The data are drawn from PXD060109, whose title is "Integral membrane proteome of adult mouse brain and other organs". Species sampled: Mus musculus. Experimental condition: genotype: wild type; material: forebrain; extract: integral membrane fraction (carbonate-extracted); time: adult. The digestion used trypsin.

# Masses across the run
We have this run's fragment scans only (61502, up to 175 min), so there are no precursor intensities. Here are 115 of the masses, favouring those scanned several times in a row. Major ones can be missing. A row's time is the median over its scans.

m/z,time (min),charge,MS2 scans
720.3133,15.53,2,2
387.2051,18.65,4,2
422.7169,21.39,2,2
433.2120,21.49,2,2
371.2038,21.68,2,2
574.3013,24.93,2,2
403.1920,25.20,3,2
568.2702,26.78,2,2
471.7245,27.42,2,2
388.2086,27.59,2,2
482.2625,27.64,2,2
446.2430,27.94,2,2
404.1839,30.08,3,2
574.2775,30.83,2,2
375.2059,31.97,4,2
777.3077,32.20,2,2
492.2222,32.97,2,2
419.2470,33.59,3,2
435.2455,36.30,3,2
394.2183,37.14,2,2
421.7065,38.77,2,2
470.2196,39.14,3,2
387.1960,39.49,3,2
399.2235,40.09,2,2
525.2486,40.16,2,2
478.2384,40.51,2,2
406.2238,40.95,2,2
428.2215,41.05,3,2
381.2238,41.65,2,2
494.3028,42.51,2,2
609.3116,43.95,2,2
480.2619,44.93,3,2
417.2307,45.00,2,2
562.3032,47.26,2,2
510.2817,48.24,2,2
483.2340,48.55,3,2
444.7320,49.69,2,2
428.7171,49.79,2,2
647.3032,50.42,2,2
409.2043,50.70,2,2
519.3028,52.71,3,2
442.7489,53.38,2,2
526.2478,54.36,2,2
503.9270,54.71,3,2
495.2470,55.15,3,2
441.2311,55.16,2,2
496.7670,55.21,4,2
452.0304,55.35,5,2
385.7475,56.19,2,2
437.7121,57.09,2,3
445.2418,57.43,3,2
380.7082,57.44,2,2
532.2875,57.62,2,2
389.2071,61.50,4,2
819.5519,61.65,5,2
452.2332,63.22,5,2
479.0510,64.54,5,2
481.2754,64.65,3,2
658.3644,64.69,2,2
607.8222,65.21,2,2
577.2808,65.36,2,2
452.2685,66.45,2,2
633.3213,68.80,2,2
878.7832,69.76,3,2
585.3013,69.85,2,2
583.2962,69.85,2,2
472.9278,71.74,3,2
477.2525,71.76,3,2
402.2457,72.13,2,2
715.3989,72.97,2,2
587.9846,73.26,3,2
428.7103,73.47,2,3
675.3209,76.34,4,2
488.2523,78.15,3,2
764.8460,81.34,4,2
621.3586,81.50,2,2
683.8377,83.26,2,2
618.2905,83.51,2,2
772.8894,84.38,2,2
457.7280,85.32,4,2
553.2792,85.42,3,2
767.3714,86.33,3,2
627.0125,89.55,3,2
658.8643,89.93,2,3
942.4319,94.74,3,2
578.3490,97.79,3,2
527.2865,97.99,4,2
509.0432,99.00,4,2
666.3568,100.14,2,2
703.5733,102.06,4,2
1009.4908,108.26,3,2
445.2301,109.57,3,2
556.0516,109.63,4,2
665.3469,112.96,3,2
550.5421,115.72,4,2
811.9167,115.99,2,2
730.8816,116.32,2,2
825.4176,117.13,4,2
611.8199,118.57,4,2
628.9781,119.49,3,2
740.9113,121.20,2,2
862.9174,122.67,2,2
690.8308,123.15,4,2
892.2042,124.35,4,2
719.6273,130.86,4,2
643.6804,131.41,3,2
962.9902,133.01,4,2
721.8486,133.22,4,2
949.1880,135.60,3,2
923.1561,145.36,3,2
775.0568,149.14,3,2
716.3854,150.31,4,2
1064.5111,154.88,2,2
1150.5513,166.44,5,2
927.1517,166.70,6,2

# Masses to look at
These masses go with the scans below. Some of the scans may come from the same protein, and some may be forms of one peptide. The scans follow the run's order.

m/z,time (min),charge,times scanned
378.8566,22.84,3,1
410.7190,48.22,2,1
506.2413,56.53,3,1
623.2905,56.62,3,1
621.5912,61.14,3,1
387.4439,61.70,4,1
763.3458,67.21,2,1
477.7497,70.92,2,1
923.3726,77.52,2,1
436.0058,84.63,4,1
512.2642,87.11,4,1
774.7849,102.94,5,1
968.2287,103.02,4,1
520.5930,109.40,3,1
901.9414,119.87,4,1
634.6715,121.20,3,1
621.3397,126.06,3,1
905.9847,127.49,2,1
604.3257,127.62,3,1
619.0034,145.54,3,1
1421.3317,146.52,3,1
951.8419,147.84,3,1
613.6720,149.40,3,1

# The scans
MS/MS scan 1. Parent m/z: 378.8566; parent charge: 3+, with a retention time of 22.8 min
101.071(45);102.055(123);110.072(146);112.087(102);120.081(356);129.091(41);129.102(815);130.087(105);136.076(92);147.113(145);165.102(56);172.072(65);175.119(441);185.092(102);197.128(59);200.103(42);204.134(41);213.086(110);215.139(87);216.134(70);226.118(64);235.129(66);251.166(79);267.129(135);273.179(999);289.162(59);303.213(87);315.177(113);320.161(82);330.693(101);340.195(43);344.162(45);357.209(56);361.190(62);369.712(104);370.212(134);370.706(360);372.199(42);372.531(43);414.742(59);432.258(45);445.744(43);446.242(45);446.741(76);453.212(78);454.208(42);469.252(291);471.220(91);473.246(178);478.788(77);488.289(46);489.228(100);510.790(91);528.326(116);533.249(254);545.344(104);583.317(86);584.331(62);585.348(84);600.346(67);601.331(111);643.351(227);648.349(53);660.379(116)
Proposed sequence: KGDSTLPM(+15.99)NR (high, 90%)
Peak labels:
  112.087 R-NH3 immonium
  175.119 y1
  235.129 y4-CH4SO++
  267.129 y4++
  289.162 y2
  372.199 y3-CH4SO
  469.252 y4-CH4SO
  471.220 b5-H2O
  489.228 b5
  533.249 y4

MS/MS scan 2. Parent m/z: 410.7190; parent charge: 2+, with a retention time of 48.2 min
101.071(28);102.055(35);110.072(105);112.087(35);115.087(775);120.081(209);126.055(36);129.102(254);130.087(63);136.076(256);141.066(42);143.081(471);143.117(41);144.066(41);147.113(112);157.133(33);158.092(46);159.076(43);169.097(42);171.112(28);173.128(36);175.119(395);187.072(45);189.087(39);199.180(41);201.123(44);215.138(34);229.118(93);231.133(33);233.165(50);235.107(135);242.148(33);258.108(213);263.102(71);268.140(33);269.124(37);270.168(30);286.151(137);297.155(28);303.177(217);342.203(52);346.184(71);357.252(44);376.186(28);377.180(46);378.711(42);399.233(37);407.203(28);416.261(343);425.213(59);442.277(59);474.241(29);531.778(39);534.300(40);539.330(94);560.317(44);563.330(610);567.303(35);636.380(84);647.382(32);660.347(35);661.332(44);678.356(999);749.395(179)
Proposed sequence: AADFIQR (very high, 99%)
Peak labels:
  101.071 Q immonium
  112.087 R-NH3 immonium
  115.087 a2
  120.081 F immonium
  143.081 b2
  158.092 y1-NH3
  159.076 int. AD-CO
  175.119 y1
  187.072 int. AD
  235.107 int. DF-CO
  242.148 int. IQ
  258.108 b3
  263.102 int. DF
  286.151 y2-NH3
  303.177 y2
  376.186 int. DFI
  399.233 y3-NH3
  416.261 y3
  563.330 y4
  660.347 y5-H2O
  661.332 y5-NH3
  678.356 y5
  749.395 y6

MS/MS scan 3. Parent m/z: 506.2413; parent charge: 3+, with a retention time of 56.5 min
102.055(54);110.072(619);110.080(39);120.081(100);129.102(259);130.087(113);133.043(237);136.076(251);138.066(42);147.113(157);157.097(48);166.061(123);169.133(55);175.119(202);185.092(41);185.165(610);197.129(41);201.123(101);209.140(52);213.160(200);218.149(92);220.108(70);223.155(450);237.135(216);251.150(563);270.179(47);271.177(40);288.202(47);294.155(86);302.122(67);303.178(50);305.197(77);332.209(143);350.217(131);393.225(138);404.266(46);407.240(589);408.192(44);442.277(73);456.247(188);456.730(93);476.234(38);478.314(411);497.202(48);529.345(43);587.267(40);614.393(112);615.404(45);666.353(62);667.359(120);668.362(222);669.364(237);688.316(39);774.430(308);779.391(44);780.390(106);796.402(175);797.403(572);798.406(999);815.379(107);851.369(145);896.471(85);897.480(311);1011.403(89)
Proposed sequence: HLVGVC(+57.02)YT(-18.01)EEEAK (low, 45%); HLVGVC(+57.02)YTE(-18.01)EEAK (very low, 25%); HLVGVC(+57.02)YTEE(-18.01)EAK (very low, 10%); HLVGVC(+57.02)YTEEE(-18.01)AK (very low, 10%)
Positional isomers that this scan does not fully resolve.
Peak labels for the leading candidate:
  102.055 E immonium
  110.072 H immonium
  129.102 y1-H2O
  130.087 y1-NH3
  133.043 C(cam) immonium
  136.076 Y immonium
  147.113 y1
  201.123 y2-NH3
  218.149 y2
  223.155 a2
  251.150 b2
  270.179 int. LVG
  332.209 b3-H2O
  350.217 b3
  407.240 b4
  476.234 y4
  497.202 y8-H2O++
  587.267 y5-H2O
  688.316 y6
  851.369 y7
  1011.403 y8

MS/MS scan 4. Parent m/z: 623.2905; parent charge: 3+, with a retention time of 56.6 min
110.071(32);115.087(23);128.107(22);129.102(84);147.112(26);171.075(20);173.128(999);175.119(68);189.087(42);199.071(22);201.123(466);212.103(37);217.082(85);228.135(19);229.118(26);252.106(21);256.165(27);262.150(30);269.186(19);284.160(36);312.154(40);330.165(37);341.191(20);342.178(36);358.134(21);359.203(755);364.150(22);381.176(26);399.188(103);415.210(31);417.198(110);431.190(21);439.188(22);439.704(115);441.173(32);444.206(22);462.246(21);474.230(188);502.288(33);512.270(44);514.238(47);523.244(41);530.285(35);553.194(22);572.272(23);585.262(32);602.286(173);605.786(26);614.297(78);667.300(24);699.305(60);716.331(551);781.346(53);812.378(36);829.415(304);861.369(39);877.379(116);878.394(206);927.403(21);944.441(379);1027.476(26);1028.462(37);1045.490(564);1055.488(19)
Proposed sequence: NPLHNEDGLPNNDQYK (high, 90%)
Peak labels:
  110.071 H immonium
  129.102 y1-H2O
  147.112 y1
  212.103 b2
  431.190 y7-NH3++
  439.188 b8++
  439.704 y7++
  462.246 b4
  667.300 y5
  781.346 y6
  861.369 b15++
  877.379 b8
  878.394 y7
Apparently also in the isolation window: SLTDLNQDPSR (2+), giving y1 175.119, b2 201.123, y2 262.150, y3 359.203, b4 417.198, y4 474.230, b5 530.285, y5 602.286, y6 716.331, y7 829.415, y8 944.441, y9 1045.490

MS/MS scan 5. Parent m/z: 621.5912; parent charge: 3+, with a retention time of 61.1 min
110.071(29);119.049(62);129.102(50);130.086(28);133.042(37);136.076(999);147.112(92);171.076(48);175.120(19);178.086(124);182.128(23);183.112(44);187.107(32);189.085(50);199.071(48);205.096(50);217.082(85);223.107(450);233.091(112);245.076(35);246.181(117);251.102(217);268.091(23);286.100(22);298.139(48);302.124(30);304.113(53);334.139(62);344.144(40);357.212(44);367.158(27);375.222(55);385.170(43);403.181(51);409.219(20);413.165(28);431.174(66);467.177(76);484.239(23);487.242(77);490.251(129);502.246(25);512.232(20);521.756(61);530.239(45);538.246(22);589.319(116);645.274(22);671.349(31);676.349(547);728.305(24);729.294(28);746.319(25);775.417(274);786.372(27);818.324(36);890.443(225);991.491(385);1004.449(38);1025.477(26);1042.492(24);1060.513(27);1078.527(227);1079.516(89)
Proposed sequence: QVC(+57.02)SSC(+57.02)HSMDYVAYR (high, 90%)
Peak labels:
  110.071 H immonium
  133.042 C(cam) immonium
  136.076 Y immonium
  175.120 y1
  409.219 y3
  671.349 y5
  729.294 y12-H2O++
  786.372 y6
  818.324 y13++
  1004.449 y8

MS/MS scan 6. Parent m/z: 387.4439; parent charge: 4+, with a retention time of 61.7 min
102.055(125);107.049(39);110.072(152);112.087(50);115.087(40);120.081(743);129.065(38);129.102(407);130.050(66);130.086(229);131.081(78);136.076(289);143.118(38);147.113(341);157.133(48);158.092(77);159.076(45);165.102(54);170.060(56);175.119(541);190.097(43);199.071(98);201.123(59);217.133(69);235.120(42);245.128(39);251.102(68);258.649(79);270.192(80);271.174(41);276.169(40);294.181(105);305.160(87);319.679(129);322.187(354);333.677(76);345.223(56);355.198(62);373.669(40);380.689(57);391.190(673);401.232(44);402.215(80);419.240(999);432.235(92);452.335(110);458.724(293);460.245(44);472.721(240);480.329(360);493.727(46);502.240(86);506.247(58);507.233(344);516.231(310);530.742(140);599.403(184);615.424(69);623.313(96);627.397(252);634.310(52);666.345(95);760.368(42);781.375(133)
Proposed sequence: FQRPHDYSPPFR (very high, 99%)
Peak labels:
  110.072 H immonium
  112.087 R-NH3 immonium
  120.081 F immonium
  136.076 Y immonium
  158.092 y1-NH3
  175.119 y1
  217.133 int. PF-CO
  235.120 int. PH
  245.128 int. PF
  251.102 int. YS
  258.649 y4++
  305.160 y2-NH3
  322.187 y2
  333.677 b5++
  391.190 b6++
  401.232 y3-H2O
  402.215 y3-NH3
  419.240 y3
  432.235 b3
  472.721 b7++
  506.247 int. RPHD
  507.233 b8-H2O++
  666.345 b5
  781.375 b6

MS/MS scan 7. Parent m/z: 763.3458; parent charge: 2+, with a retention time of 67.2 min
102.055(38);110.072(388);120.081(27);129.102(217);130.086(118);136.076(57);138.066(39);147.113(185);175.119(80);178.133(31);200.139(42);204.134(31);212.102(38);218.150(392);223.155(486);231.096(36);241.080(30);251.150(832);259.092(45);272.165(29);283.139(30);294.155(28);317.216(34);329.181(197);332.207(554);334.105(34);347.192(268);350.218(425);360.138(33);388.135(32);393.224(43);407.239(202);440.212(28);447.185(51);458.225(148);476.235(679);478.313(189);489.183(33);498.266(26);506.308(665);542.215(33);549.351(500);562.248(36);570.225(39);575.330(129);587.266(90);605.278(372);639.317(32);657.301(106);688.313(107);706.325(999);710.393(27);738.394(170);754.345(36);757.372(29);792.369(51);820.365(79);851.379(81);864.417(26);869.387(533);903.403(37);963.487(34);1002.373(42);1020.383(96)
Proposed sequence: HLVGVC(+47.98)YTEEEAK (high, 90%)
Peak labels:
  102.055 E immonium
  110.072 H immonium
  129.102 y1-H2O
  130.086 y1-NH3
  136.076 Y immonium
  147.113 y1
  200.139 y2-H2O
  218.150 y2
  223.155 a2
  231.096 int. TE
  241.080 int. EE-H2O
  251.150 b2
  259.092 int. EE
  329.181 y3-H2O
  332.207 b3-H2O
  347.192 y3
  350.218 b3
  360.138 int. TEE
  388.135 int. EEE
  407.239 b4
  458.225 y4-H2O
  476.235 y4
  478.313 a5
  489.183 int. TEEE
  506.308 b5
  587.266 y5-H2O
  605.278 y5
  657.301 b6
  688.313 y6-H2O
  706.325 y6
  754.345 prec-H2O++
  792.369 a7
  820.365 b7
  851.379 y7-H2O
  869.387 y7
  903.403 b8-H2O
  1002.373 y8-H2O
  1020.383 y8

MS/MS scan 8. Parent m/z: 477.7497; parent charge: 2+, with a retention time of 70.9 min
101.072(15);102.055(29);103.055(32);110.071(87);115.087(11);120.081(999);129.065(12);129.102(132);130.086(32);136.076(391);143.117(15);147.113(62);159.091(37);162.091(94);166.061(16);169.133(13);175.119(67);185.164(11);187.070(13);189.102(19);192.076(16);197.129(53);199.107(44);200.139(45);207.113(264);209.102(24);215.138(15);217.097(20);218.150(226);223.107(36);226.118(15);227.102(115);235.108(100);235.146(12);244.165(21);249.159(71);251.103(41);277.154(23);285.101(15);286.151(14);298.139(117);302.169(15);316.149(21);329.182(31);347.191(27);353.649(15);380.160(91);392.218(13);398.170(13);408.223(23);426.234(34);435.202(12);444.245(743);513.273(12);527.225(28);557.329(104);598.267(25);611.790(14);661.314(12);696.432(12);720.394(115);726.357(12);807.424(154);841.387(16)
Proposed sequence: FSYIPEAK (very high, 99%)
Peak labels:
  102.055 E immonium
  120.081 F immonium
  129.102 y1-H2O
  130.086 y1-NH3
  136.076 Y immonium
  147.113 y1
  199.107 int. PE-CO
  200.139 y2-H2O
  207.113 a2
  217.097 b2-H2O
  218.150 y2
  223.107 int. SY-CO
  227.102 int. PE
  235.108 b2
  249.159 int. YI-CO
  251.103 int. SY
  277.154 int. YI
  298.139 int. PEA
  329.182 y3-H2O
  347.191 y3
  380.160 b3-H2O
  398.170 b3
  426.234 y4-H2O
  444.245 y4
  557.329 y5
  720.394 y6
  807.424 y7
Apparently also in the isolation window: ELEGYDKYMER (3+), giving y1 175.119, y3 435.202, y4 598.267, y5 726.357, y6 841.387

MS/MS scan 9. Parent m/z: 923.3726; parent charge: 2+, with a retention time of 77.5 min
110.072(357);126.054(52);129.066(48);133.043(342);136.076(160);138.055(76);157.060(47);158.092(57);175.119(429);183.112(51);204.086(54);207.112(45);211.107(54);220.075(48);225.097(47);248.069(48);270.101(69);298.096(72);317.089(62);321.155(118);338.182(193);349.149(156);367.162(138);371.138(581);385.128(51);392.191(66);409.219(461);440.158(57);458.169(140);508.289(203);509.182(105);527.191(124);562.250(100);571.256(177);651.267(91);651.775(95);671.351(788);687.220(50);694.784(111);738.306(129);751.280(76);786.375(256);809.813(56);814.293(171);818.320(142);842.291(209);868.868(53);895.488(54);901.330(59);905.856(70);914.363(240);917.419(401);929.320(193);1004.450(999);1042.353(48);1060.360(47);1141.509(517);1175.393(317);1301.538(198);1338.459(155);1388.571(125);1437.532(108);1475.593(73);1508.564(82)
Against scan 5, this peptide measures about 17.02 Da lighter. Shared peaks include that scan's y1, y3, y5, y6, y8 and y13++.
Proposed sequence: (-17.03)-QVC(+57.02)SSC(+57.02)HSMDYVAYR (very high, 99%)
Peak labels:
  110.072 H immonium
  133.043 C(cam) immonium
  136.076 Y immonium
  158.092 y1-NH3
  175.119 y1
  183.112 a2
  211.107 b2
  220.075 int. C(+57.02)S-CO
  225.097 int. HS
  248.069 int. C(+57.02)S
  270.101 int. C(+57.02)H-CO
  298.096 int. C(+57.02)H
  321.155 y2-NH3
  338.182 y2
  371.138 b3
  385.128 int. SC(+57.02)H
  392.191 y3-NH3
  409.219 y3
  440.158 b4-H2O
  458.169 b4
  508.289 y4
  527.191 b5-H2O
  562.250 y9-H2O++
  571.256 y9++
  651.267 y10++
  671.351 y5
  687.220 b6-H2O
  694.784 y11++
  738.306 y12++
  786.375 y6
  809.813 y13-NH3++
  814.293 a7
  818.320 y13++
  842.291 b7
  901.330 a8
  914.363 prec-H2O++
  917.419 y7
  929.320 b8
  1004.450 y8
  1042.353 b9-H2O
  1060.360 b9
  1141.509 y9
  1175.393 b10
  1301.538 y10
  1338.459 b11
  1388.571 y11
  1437.532 b12
  1475.593 y12
  1508.564 b13

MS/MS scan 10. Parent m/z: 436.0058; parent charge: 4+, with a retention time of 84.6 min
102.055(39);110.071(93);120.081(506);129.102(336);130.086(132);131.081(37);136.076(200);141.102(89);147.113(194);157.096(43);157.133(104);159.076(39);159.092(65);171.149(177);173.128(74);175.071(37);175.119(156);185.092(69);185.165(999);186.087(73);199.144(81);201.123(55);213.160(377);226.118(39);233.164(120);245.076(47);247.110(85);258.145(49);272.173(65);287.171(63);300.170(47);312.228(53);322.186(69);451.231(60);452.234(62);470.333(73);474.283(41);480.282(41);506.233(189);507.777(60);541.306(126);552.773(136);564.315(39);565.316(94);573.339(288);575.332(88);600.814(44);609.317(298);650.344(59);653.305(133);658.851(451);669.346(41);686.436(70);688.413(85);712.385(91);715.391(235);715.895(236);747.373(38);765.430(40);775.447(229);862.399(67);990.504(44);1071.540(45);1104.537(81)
Proposed sequence: LVVIVLNKDREWEK (very high, 99%)
Peak labels:
  102.055 E immonium
  129.102 y1-H2O
  130.086 y1-NH3
  147.113 y1
  159.092 W immonium
  171.149 int. VV-CO
  185.165 a2
  199.144 int. VV
  213.160 b2
  258.145 y2-H2O
  312.228 b3
  552.773 y8++
  609.317 y9++
  650.344 y10-NH3++
  658.851 y10++
  715.391 y11++
  715.895 y11++ isotope
  747.373 y5
  862.399 y6
  990.504 y7
  1104.537 y8

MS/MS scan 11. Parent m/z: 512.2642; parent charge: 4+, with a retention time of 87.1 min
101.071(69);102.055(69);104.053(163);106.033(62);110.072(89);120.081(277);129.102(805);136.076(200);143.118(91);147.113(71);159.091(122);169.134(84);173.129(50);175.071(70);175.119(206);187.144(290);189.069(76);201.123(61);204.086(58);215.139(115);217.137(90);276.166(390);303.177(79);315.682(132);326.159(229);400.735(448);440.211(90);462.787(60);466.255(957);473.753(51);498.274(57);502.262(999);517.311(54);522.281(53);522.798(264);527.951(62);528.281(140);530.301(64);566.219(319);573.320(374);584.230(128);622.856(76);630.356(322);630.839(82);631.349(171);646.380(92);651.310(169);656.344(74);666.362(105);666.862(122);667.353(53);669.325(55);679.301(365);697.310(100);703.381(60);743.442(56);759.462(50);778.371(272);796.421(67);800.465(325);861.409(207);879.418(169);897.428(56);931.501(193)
Proposed sequence: unknown

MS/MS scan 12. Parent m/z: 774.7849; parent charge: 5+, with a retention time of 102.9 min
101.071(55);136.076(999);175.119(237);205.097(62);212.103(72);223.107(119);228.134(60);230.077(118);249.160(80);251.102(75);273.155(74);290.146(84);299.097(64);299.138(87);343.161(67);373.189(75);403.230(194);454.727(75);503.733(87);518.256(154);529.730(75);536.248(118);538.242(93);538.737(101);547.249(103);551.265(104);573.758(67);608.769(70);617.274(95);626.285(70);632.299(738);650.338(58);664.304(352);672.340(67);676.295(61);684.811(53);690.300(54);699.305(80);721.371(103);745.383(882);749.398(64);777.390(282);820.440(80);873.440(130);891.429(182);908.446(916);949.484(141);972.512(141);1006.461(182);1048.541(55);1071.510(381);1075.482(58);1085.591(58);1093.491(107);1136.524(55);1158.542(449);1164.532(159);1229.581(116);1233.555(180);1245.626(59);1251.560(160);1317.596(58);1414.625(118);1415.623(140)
Proposed sequence: HKDSLSNYVFQGQHPLTLNESNPNTVEVAVSTESK (low, 60%)
Peak labels:
  101.071 Q immonium
  136.076 Y immonium
  551.265 y5
  650.338 y6
  672.340 y13-NH3++
  721.371 y7
  820.440 y8
  949.484 y9
  1048.541 y10
  1245.626 y12-H2O

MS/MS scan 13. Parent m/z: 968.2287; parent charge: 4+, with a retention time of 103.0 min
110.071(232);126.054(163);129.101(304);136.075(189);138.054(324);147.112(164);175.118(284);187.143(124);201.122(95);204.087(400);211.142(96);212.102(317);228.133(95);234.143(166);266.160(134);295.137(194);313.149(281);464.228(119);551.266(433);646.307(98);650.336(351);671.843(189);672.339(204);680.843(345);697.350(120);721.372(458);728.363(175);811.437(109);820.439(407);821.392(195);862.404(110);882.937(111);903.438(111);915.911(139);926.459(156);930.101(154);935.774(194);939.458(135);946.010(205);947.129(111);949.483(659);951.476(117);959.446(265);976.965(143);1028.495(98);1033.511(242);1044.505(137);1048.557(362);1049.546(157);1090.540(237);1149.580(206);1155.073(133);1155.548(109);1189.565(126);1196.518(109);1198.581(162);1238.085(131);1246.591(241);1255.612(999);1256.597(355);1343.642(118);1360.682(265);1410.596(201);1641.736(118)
Proposed sequence: HKDSLSNYVFQGQHPLTLNESNPNTVEVAVSTESK (very high, 99%)
Peak labels:
  110.071 H immonium
  129.101 y1-H2O
  136.075 Y immonium
  147.112 y1
  201.122 int. SL
  211.142 int. PL
  212.102 int. NP
  228.133 int. LN
  234.143 y2
  266.160 b2
  295.137 int. PNT-H2O
  313.149 int. PNT
  464.228 y4
  551.266 y5
  650.336 y6
  671.843 y13-H2O++
  672.339 y13-NH3++
  680.843 y13++
  721.372 y7
  820.439 y8
  821.392 b14++
  926.459 b16++
  949.483 y9
  976.965 b17++
  1033.511 b18++
  1044.505 b9
  1048.557 y10
  1090.540 b19++
  1149.580 y11
  1155.073 b20++
  1189.565 b21-H2O++
  1198.581 b21++
  1246.591 b22-H2O++
  1255.612 b22++
  1343.642 y13-NH3
  1360.682 y13

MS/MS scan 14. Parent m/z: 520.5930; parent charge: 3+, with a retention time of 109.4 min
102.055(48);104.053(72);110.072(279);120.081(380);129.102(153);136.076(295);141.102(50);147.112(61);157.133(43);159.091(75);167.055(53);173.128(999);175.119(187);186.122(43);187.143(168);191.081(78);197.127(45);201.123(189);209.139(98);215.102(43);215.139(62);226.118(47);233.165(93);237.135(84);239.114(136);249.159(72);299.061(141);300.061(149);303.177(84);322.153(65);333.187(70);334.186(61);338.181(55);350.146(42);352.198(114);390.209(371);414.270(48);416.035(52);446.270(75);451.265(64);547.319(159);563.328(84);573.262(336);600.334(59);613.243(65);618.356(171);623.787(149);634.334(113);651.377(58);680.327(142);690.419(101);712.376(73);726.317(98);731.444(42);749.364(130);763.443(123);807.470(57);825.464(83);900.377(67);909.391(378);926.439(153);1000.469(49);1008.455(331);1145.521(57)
Proposed sequence: SLITHVC(+57.02)DLMSGAR (very high, 99%)
Peak labels:
  104.053 M immonium
  110.072 H immonium
  173.128 a2
  175.119 y1
  187.143 int. IT-CO
  197.127 int. IT-H2O
  201.123 b2
  209.139 int. HV-CO
  215.139 int. IT
  237.135 int. HV
  239.114 int. TH
  303.177 y3
  334.186 int. ITH-H2O
  338.181 int. THV
  352.198 int. ITH
  390.209 y4
  451.265 int. ITHV
  573.262 y10++
  623.787 y11++
  634.334 y6
  651.377 b6
  680.327 y12++
  749.364 y7
  909.391 y8
  926.439 b8
  1008.455 y9
  1145.521 y10
Apparently also in the isolation window: VDFPQDQLATLTGR (3+), giving b2 215.102, y3 333.187, y4 446.270, y5 547.319, y6 618.356, y7 731.444

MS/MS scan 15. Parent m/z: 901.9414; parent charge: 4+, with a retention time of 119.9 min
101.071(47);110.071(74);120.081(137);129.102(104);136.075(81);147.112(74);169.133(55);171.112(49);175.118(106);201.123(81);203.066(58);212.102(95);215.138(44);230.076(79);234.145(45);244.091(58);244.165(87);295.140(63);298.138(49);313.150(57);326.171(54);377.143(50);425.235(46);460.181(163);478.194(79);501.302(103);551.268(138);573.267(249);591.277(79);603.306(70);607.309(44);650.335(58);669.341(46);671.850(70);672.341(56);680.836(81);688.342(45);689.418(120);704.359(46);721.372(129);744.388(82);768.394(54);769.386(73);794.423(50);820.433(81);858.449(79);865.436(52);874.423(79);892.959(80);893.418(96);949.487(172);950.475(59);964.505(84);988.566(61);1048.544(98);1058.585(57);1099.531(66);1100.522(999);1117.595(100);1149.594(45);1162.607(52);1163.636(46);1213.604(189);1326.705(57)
Against scan 13, the neutral mass is about 265.15 Da lighter. Shared peaks include that scan's y2, y5, y6, y7, y8, y9, y10 and y11.
Proposed sequence: DSLSNYVFQGQHPLTLNESNPNTVEVAVSTESK (high, 90%)
Peak labels:
  101.071 Q immonium
  110.071 H immonium
  120.081 F immonium
  129.102 y1-H2O
  136.075 Y immonium
  147.112 y1
  203.066 b2
  234.145 y2
  295.140 int. PNT-H2O
  298.138 b3-H2O
  313.150 int. PNT
  551.268 y5
  650.335 y6
  671.850 y13-H2O++
  672.341 y13-NH3++
  721.372 y7
  820.433 y8
  949.487 y9
  950.475 y18-H2O++
  1048.544 y10
  1149.594 y11

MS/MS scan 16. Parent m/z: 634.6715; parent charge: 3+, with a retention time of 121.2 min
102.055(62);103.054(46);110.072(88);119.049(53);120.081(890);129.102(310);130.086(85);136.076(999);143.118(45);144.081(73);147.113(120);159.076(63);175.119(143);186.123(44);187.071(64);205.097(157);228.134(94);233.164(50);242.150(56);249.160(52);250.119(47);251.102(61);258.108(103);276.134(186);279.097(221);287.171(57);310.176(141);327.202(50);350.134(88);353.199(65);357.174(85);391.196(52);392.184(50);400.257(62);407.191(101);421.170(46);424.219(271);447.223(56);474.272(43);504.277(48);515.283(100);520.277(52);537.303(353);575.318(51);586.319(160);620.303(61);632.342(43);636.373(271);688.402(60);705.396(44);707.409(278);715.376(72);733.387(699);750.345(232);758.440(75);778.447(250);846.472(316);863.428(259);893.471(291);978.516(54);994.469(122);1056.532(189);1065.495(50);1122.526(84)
Proposed sequence: TGKLDAFIYDAAVLNYK (very high, 99%)
Peak labels:
  120.081 F immonium
  129.102 y1-H2O
  130.086 y1-NH3
  136.076 Y immonium
  147.113 y1
  159.076 b2
  186.123 int. GK
  187.071 int. DA
  228.134 int. LN
  242.150 int. AAV
  251.102 int. YD-CO
  258.108 int. DAA
  279.097 int. YD
  287.171 b3
  310.176 y2
  327.202 int. VLN
  350.134 int. YDA
  357.174 int. DAAV
  392.184 int. IYD
  400.257 b4
  407.191 y3-NH3
  421.170 int. YDAA
  424.219 y3
  447.223 int. LDAF
  515.283 b5
  520.277 y4-NH3
  537.303 y4
  586.319 b6
  636.373 y5
  705.396 a7
  707.409 y6
  715.376 b7-H2O
  733.387 b7
  778.447 y7
  846.472 b8
  893.471 y8
  1056.532 y9
Apparently also in the isolation window: FGAMLDMLTDR (2+), giving y1 175.119, b2 205.097, b3 276.134, y3 391.196, y4 504.277, y6 750.345, y7 863.428, y8 994.469, y10 1122.526

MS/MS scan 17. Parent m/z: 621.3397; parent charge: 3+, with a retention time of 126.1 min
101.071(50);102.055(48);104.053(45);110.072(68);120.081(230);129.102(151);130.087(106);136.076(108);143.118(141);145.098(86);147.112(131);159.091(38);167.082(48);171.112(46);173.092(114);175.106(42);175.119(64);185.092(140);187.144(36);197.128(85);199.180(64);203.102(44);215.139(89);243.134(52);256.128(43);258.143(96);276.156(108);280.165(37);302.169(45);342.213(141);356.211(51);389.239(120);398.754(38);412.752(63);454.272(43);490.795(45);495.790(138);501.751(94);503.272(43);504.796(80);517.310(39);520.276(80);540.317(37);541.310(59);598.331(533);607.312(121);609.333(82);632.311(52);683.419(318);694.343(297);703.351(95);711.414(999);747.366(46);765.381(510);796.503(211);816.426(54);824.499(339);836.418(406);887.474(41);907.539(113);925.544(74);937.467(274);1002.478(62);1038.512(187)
Proposed sequence: VRDGLGILTTAASSMLEK (very high, 99%)
Peak labels:
  102.055 E immonium
  104.053 M immonium
  120.081 b2-NH3++
  129.102 y1-H2O
  130.087 y1-NH3
  143.118 int. GL-CO
  145.098 int. TA-CO
  147.112 y1
  171.112 int. GL
  173.092 int. TA
  175.106 int. TT-CO
  185.092 int. TT-H2O
  187.144 int. LT-CO
  197.128 int. LT-H2O
  203.102 int. TT
  215.139 int. LT
  243.134 int. LE
  258.143 y2-H2O
  276.156 y2
  356.211 b7++
  389.239 y3
  412.752 b8++
  454.272 b9-H2O++
  504.796 b10-H2O++
  520.276 y4
  540.317 b11-H2O++
  541.310 b5
  598.331 b6
  607.312 y5
  683.419 a7
  694.343 y6
  711.414 b7
  747.366 y7-H2O
  765.381 y7
  796.503 a8
  824.499 b8
  836.418 y8
  907.539 b9-H2O
  925.544 b9
  937.467 y9
  1038.512 y10

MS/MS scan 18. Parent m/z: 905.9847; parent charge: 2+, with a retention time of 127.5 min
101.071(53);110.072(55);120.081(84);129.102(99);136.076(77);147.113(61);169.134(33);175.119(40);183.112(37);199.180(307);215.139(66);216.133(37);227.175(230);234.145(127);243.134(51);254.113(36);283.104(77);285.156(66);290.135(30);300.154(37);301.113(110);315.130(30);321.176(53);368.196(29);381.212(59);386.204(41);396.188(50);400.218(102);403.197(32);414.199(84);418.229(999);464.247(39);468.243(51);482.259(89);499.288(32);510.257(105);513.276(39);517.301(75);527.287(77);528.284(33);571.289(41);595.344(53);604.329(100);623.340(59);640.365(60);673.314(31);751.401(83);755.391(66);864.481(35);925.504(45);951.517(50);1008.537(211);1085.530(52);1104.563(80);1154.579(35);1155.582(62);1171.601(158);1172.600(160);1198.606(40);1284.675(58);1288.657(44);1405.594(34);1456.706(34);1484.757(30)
Proposed sequence: LLEGNLYGSLFSVPSSK (very high, 99%)
Peak labels:
  120.081 F immonium
  129.102 y1-H2O
  136.076 Y immonium
  147.113 y1
  199.180 a2
  215.139 int. LE-CO
  216.133 y2-H2O
  227.175 b2
  234.145 y2
  243.134 int. LE
  283.104 int. EGN-H2O
  285.156 int. GNL
  300.154 int. LEG
  301.113 int. EGN
  321.176 y3
  400.218 y4-H2O
  414.199 int. LEGN
  418.229 y4
  499.288 y5-H2O
  510.257 b5-NH3
  517.301 y5
  527.287 b5
  604.329 y6
  623.340 b6-NH3
  640.365 b6
  751.401 y7
  864.481 y8
  951.517 y9
  1008.537 y10
  1154.579 y11-NH3
  1171.601 y11
  1172.600 y11 isotope
  1284.675 y12

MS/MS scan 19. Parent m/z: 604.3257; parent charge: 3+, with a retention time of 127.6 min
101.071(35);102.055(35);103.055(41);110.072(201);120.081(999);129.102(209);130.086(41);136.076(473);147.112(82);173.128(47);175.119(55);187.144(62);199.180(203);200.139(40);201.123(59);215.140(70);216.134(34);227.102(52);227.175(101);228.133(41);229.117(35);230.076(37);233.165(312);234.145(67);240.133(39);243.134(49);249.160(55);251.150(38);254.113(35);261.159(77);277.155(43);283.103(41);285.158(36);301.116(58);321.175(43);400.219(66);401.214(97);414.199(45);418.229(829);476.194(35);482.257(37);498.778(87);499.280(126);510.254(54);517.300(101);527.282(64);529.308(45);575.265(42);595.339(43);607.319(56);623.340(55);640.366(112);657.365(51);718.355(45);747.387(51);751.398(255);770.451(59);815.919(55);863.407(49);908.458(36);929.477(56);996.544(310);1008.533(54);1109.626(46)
Same neutral mass as scan 18, in a different charge state and at about the same time. Recurring here: scan 18's b6, y1, y2, y3, y4, y5, y7 and y10.
Proposed sequence: LLEGNLYGSLFSVPSSK (very high, 99%)
Peak labels:
  102.055 E immonium
  120.081 F immonium
  129.102 y1-H2O
  130.086 y1-NH3
  136.076 Y immonium
  147.112 y1
  173.128 int. SL-CO
  199.180 a2
  200.139 int. NL-CO
  201.123 int. SL
  215.140 int. LE-CO
  216.134 y2-H2O
  227.175 b2
  228.133 int. NL
  234.145 y2
  243.134 int. LE
  249.160 int. LY-CO
  277.155 int. LY
  283.103 int. EGN-H2O
  285.158 int. GNL
  301.116 int. EGN
  321.175 y3
  400.219 y4-H2O
  414.199 int. LEGN
  418.229 y4
  510.254 b5-NH3
  517.300 y5
  527.282 b5
  623.340 b6-NH3
  640.366 b6
  751.398 y7
  929.477 b9-H2O
  1008.533 y10
Apparently also in the isolation window: FLEVIKPFC(+57.02)AVLPEIQKPER (4+), giving y1 175.119, b2 261.159, y3 401.214, y4 529.308, y5 657.365, y6 770.451, y8 996.544, y9 1109.626

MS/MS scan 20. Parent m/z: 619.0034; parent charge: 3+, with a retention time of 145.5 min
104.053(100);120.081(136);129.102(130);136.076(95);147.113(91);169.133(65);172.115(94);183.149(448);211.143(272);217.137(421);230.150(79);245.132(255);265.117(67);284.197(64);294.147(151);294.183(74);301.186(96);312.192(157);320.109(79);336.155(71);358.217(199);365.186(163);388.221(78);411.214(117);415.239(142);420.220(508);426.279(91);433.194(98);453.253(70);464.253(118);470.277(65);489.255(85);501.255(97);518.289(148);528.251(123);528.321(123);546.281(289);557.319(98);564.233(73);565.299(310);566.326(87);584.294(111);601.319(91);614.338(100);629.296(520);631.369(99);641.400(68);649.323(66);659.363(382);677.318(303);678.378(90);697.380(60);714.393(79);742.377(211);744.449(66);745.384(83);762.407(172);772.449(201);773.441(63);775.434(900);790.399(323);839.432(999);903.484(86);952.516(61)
Proposed sequence: MLLMMGLLLPLTYAM(+15.99)K (very high, 99%)
Peak labels:
  104.053 M immonium
  129.102 y1-H2O
  136.076 Y immonium
  147.113 y1
  183.149 int. LP-CO
  211.143 int. LP
  217.137 a2
  230.150 y2-CH4SO
  245.132 b2
  265.117 int. TY
  284.197 int. GLL
  294.147 y2
  294.183 int. PLT-H2O
  301.186 y3-CH4SO
  312.192 int. PLT
  320.109 int. MMG
  336.155 int. TYA
  358.217 b3
  365.186 y3
  388.221 y7-CH4SO++
  411.214 y7-H2O++
  415.239 int. MGLL
  420.220 y7++
  433.194 int. LMMG
  464.253 y4-CH4SO
  489.255 b4
  528.251 y4
  565.299 y5-CH4SO
  629.296 y5
  649.323 a6
  677.318 b6
  678.378 y6-CH4SO
  742.377 y6
  762.407 a7
  775.434 y7-CH4SO
  790.399 b7
  839.432 y7
  903.484 b8
  952.516 y8

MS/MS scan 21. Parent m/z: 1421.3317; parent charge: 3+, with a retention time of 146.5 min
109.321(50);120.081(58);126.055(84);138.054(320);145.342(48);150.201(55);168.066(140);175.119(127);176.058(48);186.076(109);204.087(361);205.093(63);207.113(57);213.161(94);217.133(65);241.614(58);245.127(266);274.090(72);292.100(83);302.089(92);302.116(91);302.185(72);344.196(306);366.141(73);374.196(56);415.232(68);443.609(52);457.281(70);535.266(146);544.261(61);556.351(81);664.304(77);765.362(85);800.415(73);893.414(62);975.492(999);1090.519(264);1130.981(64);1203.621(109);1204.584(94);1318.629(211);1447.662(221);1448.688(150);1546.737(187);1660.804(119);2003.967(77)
Proposed sequence: SFSDC(+57.02)EPDDNHLSIVTLEEAPFVIVEDIDPLTETC(+57.02)VR (high, 90%)
Peak labels:
  120.081 F immonium
  175.119 y1
  207.113 a2
  213.161 int. IV
  217.133 int. PF-CO
  245.127 int. PF
  344.196 int. PFV
  415.232 int. APFV
  457.281 int. PFVI
  535.266 y4
  556.351 int. PFVIV
  664.304 y5
  765.362 y6
  975.492 y8
  1090.519 y9
  1318.629 y11
  1447.662 y12
  1546.737 y13

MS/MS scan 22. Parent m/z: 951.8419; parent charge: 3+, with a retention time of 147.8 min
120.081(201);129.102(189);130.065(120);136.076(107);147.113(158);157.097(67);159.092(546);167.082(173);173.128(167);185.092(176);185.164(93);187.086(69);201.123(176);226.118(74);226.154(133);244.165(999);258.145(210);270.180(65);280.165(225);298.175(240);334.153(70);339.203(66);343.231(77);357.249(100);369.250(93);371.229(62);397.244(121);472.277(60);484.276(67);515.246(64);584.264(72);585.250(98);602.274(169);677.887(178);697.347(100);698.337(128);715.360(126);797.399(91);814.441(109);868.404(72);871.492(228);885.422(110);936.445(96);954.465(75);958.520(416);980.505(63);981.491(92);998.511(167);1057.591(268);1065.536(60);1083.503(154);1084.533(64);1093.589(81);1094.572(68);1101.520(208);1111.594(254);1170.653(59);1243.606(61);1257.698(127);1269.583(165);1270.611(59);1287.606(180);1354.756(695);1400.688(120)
Proposed sequence: SLGLTGYDFFWIVPSLVSGNTELIPK (very high, 99%)
Peak labels:
  120.081 F immonium
  129.102 y1-H2O
  136.076 Y immonium
  147.113 y1
  157.097 int. PS-CO
  159.092 W immonium
  167.082 int. PS-H2O
  173.128 a2
  185.092 int. PS
  201.123 b2
  226.154 y2-H2O
  244.165 y2
  258.145 b3
  280.165 int. PSL-H2O
  298.175 int. PSL
  334.153 int. FW
  343.231 a4
  357.249 y3
  371.229 b4
  397.244 int. IVPS
  472.277 b5
  484.276 int. PSLVS
  677.887 y13++
  871.492 y8
  936.445 b9-H2O
  954.465 b9
  958.520 y9
  1057.591 y10
  1083.503 b10-H2O
  1101.520 b10
  1257.698 y12
  1269.583 b11-H2O
  1287.606 b11
  1354.756 y13
  1400.688 b12

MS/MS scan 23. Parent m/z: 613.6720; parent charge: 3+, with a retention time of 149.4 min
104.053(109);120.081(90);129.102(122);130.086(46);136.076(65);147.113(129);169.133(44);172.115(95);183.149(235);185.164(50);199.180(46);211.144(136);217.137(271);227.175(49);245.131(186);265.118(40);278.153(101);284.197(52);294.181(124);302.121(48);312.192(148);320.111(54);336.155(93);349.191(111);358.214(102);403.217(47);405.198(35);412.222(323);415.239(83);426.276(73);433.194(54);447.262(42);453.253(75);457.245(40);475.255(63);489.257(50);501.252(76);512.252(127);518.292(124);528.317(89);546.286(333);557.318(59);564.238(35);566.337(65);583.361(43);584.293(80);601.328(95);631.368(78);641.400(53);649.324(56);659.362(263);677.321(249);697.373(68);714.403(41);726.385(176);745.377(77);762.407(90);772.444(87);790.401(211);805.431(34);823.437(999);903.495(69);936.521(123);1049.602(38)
Against scan 20, the neutral mass is about 15.99 Da lighter. Recurring here: scan 20's b2, b3, b4, b6, b7 and y1. Shifted by that mass: that scan's y2 to 278.153, y3 to 349.191, y4 to 512.252, y6 to 726.385, y7 to 823.437.
Proposed sequence: MLLMMGLLLPLTYAMK (very high, 99%)
Peak labels:
  104.053 M immonium
  129.102 y1-H2O
  130.086 y1-NH3
  136.076 Y immonium
  147.113 y1
  183.149 int. LP-CO
  199.180 int. LL-CO
  211.144 int. LP
  217.137 a2
  227.175 int. LL
  245.131 b2
  265.118 int. TY
  278.153 y2
  284.197 int. GLL
  294.181 int. PLT-H2O
  312.192 int. PLT
  320.111 int. MMG
  336.155 int. TYA
  349.191 y3
  358.214 b3
  403.217 y7-H2O++
  412.222 y7++
  415.239 int. MGLL
  433.194 int. LMMG
  475.255 int. PLTY
  489.257 b4
  512.252 y4
  649.324 a6
  677.321 b6
  726.385 y6
  762.407 a7
  790.401 b7
  805.431 y7-H2O
  823.437 y7
  936.521 y8
  1049.602 y9

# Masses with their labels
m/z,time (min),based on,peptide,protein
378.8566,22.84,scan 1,KGDSTLPM(+15.99)NR,Grin2a
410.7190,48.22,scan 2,AADFIQR,Grin2a
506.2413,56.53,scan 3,HLVGVC(+57.02)YT(-18.01)EEEAK (site uncertain),Cyc1
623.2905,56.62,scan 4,NPLHNEDGLPNNDQYK,Grin2a
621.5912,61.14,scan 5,QVC(+57.02)SSC(+57.02)HSMDYVAYR,Cyc1
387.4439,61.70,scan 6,FQRPHDYSPPFR,Grin2a
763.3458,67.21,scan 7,HLVGVC(+47.98)YTEEEAK,Cyc1
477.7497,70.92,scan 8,FSYIPEAK,Grin2a
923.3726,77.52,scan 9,(-17.03)-QVC(+57.02)SSC(+57.02)HSMDYVAYR,Cyc1
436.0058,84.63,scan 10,LVVIVLNKDREWEK,Grin2a
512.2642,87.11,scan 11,no label,-
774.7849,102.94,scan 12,HKDSLSNYVFQGQHPLTLNESNPNTVEVAVSTESK (uncertain),"Grin2a, if the peptide is right"
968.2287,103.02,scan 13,HKDSLSNYVFQGQHPLTLNESNPNTVEVAVSTESK,Grin2a
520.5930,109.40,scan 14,SLITHVC(+57.02)DLMSGAR,Grin2a
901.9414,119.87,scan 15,DSLSNYVFQGQHPLTLNESNPNTVEVAVSTESK,Grin2a
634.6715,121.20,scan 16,TGKLDAFIYDAAVLNYK,Grin2a
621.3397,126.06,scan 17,VRDGLGILTTAASSMLEK,Grin2a
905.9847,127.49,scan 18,LLEGNLYGSLFSVPSSK,Grin2a
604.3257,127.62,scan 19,LLEGNLYGSLFSVPSSK,Grin2a
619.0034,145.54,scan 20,MLLMMGLLLPLTYAM(+15.99)K,Cyc1
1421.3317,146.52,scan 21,SFSDC(+57.02)EPDDNHLSIVTLEEAPFVIVEDIDPLTETC(+57.02)VR,Grin2a
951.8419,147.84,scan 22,SLGLTGYDFFWIVPSLVSGNTELIPK,Grin2a
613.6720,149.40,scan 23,MLLMMGLLLPLTYAMK,Cyc1

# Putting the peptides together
- Scans 1, 2, 4, 6, 8, 10, 13, 14, 15, 16, 17, 18, 19, 21 and 22: 14 peptides of Glutamate receptor ionotropic, NMDA 2A (Grin2a, P35436). These scans cover residues 81-94, 245-270, 292-317, 361-374, 395-431, 670-681, 722-738, 921-927, 971-1005, 1160-1185 and 1319-1335 of its 1464 residues. Scan 12 may belong here too.
- Scans 3, 5, 7, 9, 20 and 23: 3 peptides of Cytochrome c1, heme protein, mitochondrial (Cyc1, Q9D0M3). These scans cover residues 119-146 and 292-307 of its 325 residues.